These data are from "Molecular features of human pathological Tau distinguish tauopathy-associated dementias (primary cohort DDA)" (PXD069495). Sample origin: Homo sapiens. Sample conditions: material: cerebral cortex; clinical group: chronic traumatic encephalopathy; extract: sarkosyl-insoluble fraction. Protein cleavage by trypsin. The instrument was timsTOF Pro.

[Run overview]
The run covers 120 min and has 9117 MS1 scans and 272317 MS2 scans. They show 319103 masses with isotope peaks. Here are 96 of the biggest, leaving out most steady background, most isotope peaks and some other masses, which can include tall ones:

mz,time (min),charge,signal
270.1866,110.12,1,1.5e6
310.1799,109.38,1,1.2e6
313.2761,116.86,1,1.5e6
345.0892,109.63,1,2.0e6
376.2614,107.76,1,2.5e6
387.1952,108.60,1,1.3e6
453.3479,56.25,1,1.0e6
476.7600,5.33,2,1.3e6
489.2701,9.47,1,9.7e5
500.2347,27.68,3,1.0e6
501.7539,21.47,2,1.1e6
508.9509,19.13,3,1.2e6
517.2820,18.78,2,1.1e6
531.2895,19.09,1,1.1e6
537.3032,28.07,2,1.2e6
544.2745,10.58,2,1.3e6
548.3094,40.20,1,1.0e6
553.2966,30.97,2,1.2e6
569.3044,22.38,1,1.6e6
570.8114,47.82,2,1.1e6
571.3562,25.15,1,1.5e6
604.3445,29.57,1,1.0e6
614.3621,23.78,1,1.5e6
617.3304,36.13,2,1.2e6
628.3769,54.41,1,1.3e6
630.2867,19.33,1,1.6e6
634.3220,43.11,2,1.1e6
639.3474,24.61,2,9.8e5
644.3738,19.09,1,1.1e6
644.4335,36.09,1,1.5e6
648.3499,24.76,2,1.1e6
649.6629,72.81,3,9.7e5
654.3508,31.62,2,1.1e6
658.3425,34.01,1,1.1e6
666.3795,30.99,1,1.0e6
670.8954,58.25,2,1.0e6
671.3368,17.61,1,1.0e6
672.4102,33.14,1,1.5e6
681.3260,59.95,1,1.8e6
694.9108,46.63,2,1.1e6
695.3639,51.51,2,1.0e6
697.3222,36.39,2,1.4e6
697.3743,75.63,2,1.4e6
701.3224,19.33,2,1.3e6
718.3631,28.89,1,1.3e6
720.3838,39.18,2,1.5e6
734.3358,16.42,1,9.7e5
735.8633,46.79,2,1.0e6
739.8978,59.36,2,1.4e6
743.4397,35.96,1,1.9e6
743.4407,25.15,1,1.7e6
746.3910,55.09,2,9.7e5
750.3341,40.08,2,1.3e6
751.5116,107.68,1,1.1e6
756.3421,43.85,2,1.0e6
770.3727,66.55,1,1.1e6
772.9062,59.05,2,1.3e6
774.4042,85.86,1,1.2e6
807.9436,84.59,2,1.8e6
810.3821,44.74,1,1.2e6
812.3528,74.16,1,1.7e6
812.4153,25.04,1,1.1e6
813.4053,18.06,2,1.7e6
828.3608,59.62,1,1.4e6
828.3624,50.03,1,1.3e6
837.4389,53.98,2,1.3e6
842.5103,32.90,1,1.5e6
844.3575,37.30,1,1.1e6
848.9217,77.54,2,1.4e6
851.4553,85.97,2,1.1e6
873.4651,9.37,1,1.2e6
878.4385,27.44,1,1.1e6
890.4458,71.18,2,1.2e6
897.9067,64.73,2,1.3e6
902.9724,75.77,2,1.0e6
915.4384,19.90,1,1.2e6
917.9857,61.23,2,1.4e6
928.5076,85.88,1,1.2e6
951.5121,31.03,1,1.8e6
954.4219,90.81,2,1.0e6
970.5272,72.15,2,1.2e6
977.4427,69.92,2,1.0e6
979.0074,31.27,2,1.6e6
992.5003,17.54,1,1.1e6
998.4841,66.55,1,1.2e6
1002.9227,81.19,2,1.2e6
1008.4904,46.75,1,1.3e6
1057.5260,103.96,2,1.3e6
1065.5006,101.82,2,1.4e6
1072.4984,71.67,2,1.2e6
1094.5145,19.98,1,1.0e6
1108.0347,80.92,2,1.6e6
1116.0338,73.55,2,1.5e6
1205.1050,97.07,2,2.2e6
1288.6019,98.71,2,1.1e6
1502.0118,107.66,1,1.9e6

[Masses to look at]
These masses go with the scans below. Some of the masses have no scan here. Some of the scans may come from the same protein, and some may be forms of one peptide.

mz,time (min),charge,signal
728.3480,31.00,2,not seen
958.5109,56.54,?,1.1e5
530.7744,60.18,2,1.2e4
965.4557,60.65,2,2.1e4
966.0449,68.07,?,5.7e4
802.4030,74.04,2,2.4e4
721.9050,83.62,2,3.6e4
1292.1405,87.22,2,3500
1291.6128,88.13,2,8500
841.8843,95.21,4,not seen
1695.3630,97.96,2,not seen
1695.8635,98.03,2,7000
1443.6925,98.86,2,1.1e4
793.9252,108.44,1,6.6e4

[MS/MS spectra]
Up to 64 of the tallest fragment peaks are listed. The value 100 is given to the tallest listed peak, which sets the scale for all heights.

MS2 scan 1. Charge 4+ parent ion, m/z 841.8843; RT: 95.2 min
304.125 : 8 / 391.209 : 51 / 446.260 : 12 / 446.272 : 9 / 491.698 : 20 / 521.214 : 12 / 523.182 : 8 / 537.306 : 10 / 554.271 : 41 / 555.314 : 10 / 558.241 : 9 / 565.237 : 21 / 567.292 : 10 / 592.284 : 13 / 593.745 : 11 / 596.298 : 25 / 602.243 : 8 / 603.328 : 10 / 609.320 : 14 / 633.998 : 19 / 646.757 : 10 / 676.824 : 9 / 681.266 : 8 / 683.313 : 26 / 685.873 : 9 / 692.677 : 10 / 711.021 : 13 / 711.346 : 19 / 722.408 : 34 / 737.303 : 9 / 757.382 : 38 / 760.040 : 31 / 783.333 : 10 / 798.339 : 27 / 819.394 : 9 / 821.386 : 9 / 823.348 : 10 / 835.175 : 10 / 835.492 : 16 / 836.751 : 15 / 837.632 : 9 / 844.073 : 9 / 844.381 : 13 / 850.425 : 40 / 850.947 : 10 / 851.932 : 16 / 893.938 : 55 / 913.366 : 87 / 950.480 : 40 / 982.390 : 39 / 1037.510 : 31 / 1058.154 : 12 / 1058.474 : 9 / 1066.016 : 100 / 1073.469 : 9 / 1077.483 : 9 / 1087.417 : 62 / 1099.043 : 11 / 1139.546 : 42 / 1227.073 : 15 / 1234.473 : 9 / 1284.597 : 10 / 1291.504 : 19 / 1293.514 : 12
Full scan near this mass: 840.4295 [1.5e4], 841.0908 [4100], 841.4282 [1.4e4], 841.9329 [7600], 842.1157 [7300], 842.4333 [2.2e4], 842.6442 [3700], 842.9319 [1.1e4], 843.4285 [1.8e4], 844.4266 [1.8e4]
Shortlist:
  HGPVYEDDC(pam)FGC(pam)LSWSHSETHLLYVAEK (0.99)
Protein: Acylamino-acid-releasing enzyme (APEH, P13798)
Fragment assignments:
ion	m/z
y4	446.26
y5	609.32
y6	722.41
y7	835.49
y9++	537.31
y13++	757.38
y14++	850.43
y14+++	567.29
y15++	893.94
y15+++	596.30
y16++	950.48
y16+++	634.00
y17++	1037.51
y18++	1066.02
y18+++	711.02
y19++	1139.55
y19+++	760.04
b4	391.21
b5	554.27
b6	683.31
b7	798.34
b8	913.37
b9	1087.42
b10	1234.47
b11	1291.50
b27+++	1073.47
precursor-NH3++++	837.63

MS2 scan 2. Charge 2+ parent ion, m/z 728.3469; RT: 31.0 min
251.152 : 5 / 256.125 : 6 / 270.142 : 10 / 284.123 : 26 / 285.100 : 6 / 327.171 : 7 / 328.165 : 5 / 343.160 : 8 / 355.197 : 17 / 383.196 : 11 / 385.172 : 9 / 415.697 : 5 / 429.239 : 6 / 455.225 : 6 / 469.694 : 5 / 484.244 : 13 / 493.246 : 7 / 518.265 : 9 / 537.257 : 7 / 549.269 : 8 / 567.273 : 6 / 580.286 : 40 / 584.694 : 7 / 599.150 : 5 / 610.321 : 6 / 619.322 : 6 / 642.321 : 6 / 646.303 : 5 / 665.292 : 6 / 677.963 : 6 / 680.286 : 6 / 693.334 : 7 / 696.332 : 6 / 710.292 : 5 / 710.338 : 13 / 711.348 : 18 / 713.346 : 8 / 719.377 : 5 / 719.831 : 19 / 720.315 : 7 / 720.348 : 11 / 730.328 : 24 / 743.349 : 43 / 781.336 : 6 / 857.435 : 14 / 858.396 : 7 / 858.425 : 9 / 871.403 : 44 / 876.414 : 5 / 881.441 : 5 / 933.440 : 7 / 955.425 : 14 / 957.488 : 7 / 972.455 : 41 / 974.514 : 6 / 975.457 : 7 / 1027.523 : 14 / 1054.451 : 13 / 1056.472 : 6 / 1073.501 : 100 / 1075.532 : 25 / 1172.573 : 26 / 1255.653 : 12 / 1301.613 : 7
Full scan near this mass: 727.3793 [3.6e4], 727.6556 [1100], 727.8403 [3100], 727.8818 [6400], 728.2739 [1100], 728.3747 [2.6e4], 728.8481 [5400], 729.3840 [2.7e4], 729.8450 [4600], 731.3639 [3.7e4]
Shortlist:
  GPEVTTQYGGQYR (0.99)
Protein: Acylamino-acid-releasing enzyme (APEH, P13798)
Fragment assignments:
ion	m/z
y5	580.29
y6	743.35
y7	871.40
y8	972.46
y9	1073.50
y9++	537.26
y10	1172.57
y11	1301.61
b3	284.12
b4	383.20
b5	484.24
b7	713.35
b8	876.41
b9	933.44
y8-NH3	955.43
y9-NH3	1056.47
b6-H2O	567.27
b7-NH3	696.33
b8-H2O	858.40
a3	256.13
a4	355.20
precursor-NH3++	719.83

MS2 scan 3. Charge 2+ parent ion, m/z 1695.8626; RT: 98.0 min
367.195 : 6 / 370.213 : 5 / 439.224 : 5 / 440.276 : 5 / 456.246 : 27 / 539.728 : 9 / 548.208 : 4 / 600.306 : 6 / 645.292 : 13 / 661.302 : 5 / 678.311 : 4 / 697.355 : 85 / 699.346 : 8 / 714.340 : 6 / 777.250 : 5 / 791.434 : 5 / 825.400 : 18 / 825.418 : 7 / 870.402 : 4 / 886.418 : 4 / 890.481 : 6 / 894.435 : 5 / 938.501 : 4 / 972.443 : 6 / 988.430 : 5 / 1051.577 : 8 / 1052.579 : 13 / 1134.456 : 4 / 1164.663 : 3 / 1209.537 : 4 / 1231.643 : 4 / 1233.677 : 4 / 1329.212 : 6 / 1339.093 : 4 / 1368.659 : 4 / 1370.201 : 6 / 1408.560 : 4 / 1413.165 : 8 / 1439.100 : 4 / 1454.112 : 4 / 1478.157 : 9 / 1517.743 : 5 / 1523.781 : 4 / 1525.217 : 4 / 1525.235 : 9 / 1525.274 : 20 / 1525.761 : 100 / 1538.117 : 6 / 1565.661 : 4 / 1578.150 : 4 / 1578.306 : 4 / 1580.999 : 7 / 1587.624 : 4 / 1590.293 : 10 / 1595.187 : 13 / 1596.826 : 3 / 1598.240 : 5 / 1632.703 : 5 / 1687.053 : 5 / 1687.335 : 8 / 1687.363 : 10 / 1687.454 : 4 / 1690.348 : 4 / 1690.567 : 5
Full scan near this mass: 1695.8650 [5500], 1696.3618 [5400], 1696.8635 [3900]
Shortlist:
  VLQPPPEQENVQ(deam)YAGLDFEAILLQPGSPPDK (0.30)
  VLQPPPEQENVQYAGLDFEAILLQPGSPPDK as its M+1 isotope (0.30)
  VLQPPPEQEN(deam)VQYAGLDFEAILLQPGSPPDK (0.10)
  VLQPPPEQ(deam)ENVQYAGLDFEAILLQPGSPPDK (0.10)
  something unlisted (0.20)
Protein: Acylamino-acid-releasing enzyme (APEH, P13798), if the peptide is right
Fragment assignments (best match):
ion	m/z
y4	456.25
y6	600.31
y7	697.36
y8	825.42
y9	938.50
y10	1051.58
y11	1164.66
y28++	1525.76
b11	1231.64
y4-NH3	439.22
y17-NH3++	890.48
precursor-NH3++	1687.34
internal PPPEQE	678.31

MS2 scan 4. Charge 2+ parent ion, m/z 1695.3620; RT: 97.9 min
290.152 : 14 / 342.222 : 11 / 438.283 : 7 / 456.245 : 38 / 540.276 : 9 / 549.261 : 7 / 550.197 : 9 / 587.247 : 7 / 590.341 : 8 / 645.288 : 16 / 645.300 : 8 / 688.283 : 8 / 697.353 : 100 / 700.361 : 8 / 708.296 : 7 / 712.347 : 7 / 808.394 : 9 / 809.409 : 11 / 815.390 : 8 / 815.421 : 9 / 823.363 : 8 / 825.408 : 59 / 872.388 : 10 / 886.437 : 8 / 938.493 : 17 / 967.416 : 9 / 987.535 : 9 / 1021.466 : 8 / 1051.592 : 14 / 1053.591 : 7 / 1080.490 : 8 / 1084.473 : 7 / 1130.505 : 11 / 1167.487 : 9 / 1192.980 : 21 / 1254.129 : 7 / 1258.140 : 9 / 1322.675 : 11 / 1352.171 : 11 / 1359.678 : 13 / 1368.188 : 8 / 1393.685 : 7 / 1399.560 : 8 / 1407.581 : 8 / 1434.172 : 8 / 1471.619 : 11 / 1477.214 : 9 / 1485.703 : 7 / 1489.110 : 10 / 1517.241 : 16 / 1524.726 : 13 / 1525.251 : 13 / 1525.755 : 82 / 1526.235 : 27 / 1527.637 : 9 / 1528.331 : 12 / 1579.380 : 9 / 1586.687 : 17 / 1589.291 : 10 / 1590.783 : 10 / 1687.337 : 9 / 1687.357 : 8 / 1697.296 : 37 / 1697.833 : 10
Shortlist:
  VLQPPPEQENVQYAGLDFEAILLQPGSPPDK (0.90)
Protein: Acylamino-acid-releasing enzyme (APEH, P13798)
Fragment assignments:
ion	m/z
y4	456.25
y7	697.35
y8	825.41
y9	938.49
y10	1051.59
y28++	1525.25
y29++	1589.29
b12	1359.68
y8-NH3	808.39

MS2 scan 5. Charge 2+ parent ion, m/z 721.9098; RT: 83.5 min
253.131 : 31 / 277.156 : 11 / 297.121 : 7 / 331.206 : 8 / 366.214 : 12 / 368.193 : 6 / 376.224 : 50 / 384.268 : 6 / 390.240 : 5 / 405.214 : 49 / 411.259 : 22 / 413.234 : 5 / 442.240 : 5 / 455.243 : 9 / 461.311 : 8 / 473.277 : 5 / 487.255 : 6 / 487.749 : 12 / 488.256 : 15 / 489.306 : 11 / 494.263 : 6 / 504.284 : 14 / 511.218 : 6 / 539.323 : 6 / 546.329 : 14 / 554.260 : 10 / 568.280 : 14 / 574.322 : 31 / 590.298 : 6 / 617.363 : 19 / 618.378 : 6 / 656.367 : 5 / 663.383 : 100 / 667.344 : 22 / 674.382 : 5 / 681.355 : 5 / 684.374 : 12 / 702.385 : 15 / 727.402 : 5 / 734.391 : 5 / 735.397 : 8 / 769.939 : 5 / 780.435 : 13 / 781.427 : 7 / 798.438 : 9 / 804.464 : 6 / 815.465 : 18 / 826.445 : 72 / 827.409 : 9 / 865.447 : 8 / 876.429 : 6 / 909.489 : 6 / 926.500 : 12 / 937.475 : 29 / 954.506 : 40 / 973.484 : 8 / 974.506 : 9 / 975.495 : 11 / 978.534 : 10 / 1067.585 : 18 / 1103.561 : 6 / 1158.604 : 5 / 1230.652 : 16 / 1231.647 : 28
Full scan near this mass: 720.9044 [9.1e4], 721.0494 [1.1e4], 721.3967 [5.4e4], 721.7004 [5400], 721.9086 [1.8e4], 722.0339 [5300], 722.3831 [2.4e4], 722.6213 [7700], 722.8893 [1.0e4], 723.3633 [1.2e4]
Shortlist:
  IVYLQYPSLIPH (0.99)
Protein: Acylamino-acid-releasing enzyme (APEH, P13798)
Fragment assignments:
ion	m/z
y2	253.13
y3	366.21
y6	663.38
y7	826.45
y8	954.51
y9	1067.59
y10	1230.65
b3	376.22
b4	489.31
b5	617.36
b6	780.44
y8-NH3	937.48
y11-H2O++	656.37
a4	461.31
internal YL	277.16
internal YLQ	405.21
internal PSLI	411.26
internal VYLQ	504.28
internal YLQY	568.28

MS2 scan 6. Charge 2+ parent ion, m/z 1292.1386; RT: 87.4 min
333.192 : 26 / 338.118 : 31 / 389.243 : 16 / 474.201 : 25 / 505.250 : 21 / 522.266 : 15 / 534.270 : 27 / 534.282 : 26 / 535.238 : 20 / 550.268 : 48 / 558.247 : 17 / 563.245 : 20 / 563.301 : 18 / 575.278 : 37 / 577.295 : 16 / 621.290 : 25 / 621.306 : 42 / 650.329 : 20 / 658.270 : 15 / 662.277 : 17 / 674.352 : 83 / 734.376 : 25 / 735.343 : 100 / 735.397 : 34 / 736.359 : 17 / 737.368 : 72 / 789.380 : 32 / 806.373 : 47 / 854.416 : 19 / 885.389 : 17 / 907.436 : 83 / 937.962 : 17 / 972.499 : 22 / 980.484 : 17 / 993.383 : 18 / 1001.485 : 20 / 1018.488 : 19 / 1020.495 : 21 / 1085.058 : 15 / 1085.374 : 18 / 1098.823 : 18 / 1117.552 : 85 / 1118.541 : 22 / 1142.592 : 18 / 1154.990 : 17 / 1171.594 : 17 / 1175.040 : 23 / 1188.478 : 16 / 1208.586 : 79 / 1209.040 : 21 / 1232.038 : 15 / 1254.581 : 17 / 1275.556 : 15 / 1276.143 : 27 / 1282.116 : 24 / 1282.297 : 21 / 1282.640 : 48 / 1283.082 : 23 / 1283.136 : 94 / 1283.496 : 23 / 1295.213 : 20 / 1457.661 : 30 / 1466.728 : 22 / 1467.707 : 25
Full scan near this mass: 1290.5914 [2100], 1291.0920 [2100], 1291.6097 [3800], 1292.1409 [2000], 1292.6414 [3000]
Shortlist:
  QDLFAVDTQVGTVTSLTAGGSGGSWK as its M+1 isotope (0.60)
  QDLFAVDTQ(deam)VGTVTSLTAGGSGGSWK (0.05)
  something unlisted (0.35)
Protein: Acylamino-acid-releasing enzyme (APEH, P13798), if the peptide is right
Fragment assignments (best match):
ion	m/z
y2	333.19
y5	534.27
y6	621.31
y8	735.34
y9	806.37
y10	907.44
y11	1020.50
y13	1208.59
b5	575.28
b6	674.35
b7	789.38
b9	1018.49
b10	1117.55
b5-NH3	558.25
precursor-H2O++	1282.64
precursor-NH3++	1283.14

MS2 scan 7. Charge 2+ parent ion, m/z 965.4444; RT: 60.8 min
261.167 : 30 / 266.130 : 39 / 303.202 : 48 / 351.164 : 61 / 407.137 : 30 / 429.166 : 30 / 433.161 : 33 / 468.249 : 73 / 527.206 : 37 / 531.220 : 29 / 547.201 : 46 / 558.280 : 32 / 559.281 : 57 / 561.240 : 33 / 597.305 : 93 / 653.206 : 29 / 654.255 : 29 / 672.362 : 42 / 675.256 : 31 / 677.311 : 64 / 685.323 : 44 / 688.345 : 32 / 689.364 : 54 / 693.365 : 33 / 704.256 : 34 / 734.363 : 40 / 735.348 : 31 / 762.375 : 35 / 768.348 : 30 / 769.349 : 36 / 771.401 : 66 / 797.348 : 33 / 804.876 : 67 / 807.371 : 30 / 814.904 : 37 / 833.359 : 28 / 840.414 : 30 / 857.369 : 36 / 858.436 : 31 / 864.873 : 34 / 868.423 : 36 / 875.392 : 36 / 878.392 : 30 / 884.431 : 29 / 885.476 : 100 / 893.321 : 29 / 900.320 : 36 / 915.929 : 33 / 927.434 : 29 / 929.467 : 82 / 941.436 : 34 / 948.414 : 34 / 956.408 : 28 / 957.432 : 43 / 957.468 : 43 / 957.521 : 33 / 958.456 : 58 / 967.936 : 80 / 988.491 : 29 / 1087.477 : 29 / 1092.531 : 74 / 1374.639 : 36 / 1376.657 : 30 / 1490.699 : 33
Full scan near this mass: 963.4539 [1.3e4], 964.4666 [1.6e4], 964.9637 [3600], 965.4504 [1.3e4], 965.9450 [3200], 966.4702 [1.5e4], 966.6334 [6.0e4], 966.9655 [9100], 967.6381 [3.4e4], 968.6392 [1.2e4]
Shortlist:
  HQC(pam)SQLC(pam)LYDWYTK (0.75)
  something unlisted (0.25)
Protein: Acylamino-acid-releasing enzyme (APEH, P13798), if the peptide is right
Fragment assignments:
ion	m/z
y4	597.31
y6	875.39
y7	988.49
y11	1490.70
b2	266.13
b4	527.21
b6	768.35
y6-H2O	857.37
b12-NH3++	833.36

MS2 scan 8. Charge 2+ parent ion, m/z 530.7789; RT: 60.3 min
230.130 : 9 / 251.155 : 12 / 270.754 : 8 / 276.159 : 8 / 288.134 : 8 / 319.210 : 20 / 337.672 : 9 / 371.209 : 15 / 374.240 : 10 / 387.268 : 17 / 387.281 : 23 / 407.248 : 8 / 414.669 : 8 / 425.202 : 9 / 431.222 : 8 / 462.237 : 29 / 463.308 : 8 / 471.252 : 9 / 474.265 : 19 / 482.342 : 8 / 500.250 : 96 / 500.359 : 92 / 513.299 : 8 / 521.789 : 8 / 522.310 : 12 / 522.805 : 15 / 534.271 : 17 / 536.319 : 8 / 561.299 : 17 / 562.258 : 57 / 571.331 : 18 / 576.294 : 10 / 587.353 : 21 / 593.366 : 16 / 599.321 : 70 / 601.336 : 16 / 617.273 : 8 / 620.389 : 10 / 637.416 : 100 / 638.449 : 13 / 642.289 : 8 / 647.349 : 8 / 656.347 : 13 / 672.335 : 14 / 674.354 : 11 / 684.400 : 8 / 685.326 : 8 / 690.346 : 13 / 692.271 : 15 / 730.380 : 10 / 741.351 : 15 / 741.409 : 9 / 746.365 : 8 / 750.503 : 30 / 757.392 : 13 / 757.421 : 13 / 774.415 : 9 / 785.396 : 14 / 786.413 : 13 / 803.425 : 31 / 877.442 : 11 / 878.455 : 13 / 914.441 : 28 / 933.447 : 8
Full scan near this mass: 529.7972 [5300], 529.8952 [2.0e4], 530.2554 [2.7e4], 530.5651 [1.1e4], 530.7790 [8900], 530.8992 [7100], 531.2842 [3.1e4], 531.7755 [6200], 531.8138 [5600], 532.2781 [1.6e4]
Shortlist: no reliable match

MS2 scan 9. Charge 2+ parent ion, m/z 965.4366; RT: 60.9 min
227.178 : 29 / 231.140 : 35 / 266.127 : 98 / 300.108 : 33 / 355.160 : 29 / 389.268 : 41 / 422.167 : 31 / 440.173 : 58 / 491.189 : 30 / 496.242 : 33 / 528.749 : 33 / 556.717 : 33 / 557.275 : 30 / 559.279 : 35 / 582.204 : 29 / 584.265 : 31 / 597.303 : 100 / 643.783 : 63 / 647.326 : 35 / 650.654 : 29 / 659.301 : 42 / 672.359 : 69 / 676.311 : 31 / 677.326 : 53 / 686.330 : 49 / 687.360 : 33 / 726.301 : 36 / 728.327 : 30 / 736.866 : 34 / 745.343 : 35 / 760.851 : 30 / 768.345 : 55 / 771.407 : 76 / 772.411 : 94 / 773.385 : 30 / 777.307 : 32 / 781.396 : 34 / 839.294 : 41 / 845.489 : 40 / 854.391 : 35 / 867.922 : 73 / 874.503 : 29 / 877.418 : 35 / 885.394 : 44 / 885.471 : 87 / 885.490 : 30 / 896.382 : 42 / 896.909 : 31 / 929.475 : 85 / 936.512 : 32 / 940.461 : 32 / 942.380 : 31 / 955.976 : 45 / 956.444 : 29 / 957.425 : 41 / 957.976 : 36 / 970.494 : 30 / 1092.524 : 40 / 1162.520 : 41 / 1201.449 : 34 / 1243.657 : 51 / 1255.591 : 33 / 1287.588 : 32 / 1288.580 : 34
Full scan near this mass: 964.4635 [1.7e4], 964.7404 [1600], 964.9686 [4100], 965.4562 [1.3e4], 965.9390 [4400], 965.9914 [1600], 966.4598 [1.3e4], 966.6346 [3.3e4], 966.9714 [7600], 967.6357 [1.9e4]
Shortlist:
  HQC(pam)SQLC(pam)LYDWYTK (0.50)
  something unlisted (0.50)
Protein: Acylamino-acid-releasing enzyme (APEH, P13798), if the peptide is right
Fragment assignments:
ion	m/z
y4	597.30
y8	1162.52
y13++	896.91
b2	266.13
b3	440.17
b6	768.35
b7	942.38
b3-H2O	422.17
precursor-H2O++	956.44

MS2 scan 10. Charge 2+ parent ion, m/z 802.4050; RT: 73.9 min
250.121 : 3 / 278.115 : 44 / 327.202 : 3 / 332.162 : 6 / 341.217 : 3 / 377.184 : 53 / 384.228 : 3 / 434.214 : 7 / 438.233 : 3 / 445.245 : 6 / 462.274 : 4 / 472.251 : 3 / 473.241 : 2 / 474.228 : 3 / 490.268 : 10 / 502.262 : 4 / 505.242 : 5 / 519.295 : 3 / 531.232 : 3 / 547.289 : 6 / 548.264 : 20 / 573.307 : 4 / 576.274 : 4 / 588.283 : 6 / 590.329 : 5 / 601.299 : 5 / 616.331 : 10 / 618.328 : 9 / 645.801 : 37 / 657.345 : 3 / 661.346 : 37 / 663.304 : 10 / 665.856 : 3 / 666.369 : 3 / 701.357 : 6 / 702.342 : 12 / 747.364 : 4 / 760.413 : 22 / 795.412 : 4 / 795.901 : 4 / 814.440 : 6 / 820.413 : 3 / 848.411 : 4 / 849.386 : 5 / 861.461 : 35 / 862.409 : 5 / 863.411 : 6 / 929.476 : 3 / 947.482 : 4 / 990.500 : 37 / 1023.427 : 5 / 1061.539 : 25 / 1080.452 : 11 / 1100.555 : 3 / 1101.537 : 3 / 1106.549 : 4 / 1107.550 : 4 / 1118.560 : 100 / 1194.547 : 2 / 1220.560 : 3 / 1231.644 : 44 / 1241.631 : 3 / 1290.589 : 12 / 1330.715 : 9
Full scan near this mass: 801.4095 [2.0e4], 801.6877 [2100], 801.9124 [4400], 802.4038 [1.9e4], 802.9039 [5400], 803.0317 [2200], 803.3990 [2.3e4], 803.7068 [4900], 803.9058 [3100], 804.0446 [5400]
Shortlist:
  SLLPLGC(pam)WSADSQR (0.90)
Protein: Acylamino-acid-releasing enzyme (APEH, P13798)
Fragment assignments:
ion	m/z
y4	505.24
y5	576.27
y6	663.30
y7	849.39
y8	1023.43
y9	1080.45
y11	1290.59
y11++	645.80
y12++	702.34

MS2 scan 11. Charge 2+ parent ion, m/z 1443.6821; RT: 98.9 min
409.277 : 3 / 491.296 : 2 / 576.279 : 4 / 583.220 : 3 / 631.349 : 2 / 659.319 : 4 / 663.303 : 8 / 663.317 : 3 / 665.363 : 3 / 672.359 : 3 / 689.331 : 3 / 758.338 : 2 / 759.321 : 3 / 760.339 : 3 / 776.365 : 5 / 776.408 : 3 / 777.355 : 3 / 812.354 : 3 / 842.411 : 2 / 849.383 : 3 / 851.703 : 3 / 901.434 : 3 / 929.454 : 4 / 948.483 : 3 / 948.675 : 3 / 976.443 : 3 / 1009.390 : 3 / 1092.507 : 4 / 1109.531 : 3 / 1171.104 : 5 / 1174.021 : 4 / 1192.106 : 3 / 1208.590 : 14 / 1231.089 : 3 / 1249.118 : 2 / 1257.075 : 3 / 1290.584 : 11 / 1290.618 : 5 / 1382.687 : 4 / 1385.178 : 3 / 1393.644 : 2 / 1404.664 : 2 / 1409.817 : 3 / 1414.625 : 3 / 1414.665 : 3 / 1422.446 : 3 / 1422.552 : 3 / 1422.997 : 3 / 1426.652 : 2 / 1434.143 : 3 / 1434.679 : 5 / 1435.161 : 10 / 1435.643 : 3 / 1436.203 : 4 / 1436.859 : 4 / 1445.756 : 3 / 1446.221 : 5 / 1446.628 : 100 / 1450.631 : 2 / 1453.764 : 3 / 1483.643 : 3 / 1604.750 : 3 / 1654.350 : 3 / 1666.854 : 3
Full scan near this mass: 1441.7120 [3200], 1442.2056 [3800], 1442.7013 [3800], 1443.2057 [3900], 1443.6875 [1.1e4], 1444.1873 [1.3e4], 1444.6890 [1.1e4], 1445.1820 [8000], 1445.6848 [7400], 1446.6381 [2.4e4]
Relative to scan 10, this peptide measures about 1282.55 Da heavier. Recurring here: that scan's y5, y6, y7 and y11.
Shortlist:
  QLGENFSGIYC(pam)SLLPLGC(pam)WSADSQR (0.90)
Protein: Acylamino-acid-releasing enzyme (APEH, P13798)
Fragment assignments:
ion	m/z
y5	576.28
y6	663.30
y7	849.38
y11	1290.58
b6	689.33
b7	776.37
b10	1109.53
b7-H2O	758.34
b7-NH3	759.32
b9-NH3	929.45
b10-NH3	1092.51
precursor-H2O++	1434.68
precursor-NH3++	1435.16

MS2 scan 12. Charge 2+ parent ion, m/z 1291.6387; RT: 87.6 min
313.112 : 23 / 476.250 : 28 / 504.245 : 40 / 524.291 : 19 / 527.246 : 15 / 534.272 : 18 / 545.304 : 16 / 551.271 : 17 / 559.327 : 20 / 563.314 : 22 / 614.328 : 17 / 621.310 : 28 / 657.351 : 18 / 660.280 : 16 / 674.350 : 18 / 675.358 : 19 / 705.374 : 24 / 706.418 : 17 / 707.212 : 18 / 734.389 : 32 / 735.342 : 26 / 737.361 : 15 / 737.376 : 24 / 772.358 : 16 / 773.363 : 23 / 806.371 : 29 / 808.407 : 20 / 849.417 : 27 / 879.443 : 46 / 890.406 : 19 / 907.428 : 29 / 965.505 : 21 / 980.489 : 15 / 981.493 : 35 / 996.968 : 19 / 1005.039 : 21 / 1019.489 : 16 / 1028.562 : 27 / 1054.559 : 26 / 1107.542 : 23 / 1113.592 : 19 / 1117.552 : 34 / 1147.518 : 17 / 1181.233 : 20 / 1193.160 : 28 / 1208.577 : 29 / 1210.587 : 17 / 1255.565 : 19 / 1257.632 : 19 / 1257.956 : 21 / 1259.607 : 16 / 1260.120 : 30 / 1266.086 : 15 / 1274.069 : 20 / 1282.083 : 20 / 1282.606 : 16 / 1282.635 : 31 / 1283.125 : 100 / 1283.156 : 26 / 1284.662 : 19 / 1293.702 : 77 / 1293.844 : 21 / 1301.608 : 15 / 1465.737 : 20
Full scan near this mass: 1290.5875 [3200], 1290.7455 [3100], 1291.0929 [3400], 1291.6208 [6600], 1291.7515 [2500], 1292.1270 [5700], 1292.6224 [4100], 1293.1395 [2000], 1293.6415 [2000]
Shortlist:
  QDLFAVDTQVGTVTSLTAGGSGGSWK (0.90)
Protein: Acylamino-acid-releasing enzyme (APEH, P13798)
Fragment assignments:
ion	m/z
y5	534.27
y8	735.34
y9	806.37
y10	907.43
y12	1107.54
y13	1208.58
y16	1465.74
b4	504.25
b6	674.35
b10	1117.55
y10-NH3	890.41
b7-NH3	772.36
a4	476.25
precursor-H2O++	1282.64
precursor-NH3++	1283.13
Likely interfering peptide: LC(pam)YVALDFEQEM(ox)ATAASSSSLEK (2+, m/z 1290.59): b5 621.31, b6 734.39, y8 808.41, b7 849.42, y9 879.44, y10 980.49

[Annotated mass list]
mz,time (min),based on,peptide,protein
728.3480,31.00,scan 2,GPEVTTQYGGQYR,APEH
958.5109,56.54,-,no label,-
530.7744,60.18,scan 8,no label,-
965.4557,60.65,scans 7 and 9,HQC(pam)SQLC(pam)LYDWYTK (uncertain),"APEH, if the peptide is right"
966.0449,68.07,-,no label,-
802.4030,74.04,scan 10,SLLPLGC(pam)WSADSQR,APEH
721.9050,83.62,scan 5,IVYLQYPSLIPH,APEH
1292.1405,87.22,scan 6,QDLFAVDTQVGTVTSLTAGGSGGSWK as its M+1 isotope (uncertain),"APEH, if the peptide is right"
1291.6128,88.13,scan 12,QDLFAVDTQVGTVTSLTAGGSGGSWK,APEH
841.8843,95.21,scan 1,HGPVYEDDC(pam)FGC(pam)LSWSHSETHLLYVAEK,APEH
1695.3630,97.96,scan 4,VLQPPPEQENVQYAGLDFEAILLQPGSPPDK,APEH
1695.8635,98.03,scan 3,VLQPPPEQENVQ(deam)YAGLDFEAILLQPGSPPDK (only a guess),"APEH, if the peptide is right"
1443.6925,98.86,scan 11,QLGENFSGIYC(pam)SLLPLGC(pam)WSADSQR,APEH
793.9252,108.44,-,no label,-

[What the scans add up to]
- Scans 1, 2, 4, 5, 10, 11 and 12: 7 peptides of Acylamino-acid-releasing enzyme (APEH, P13798). These scans cover residues 32-44, 141-168, 314-325, 351-375, 386-411 and 467-497 of its 732 residues. Scans 3, 6, 7 and 9 may belong here too.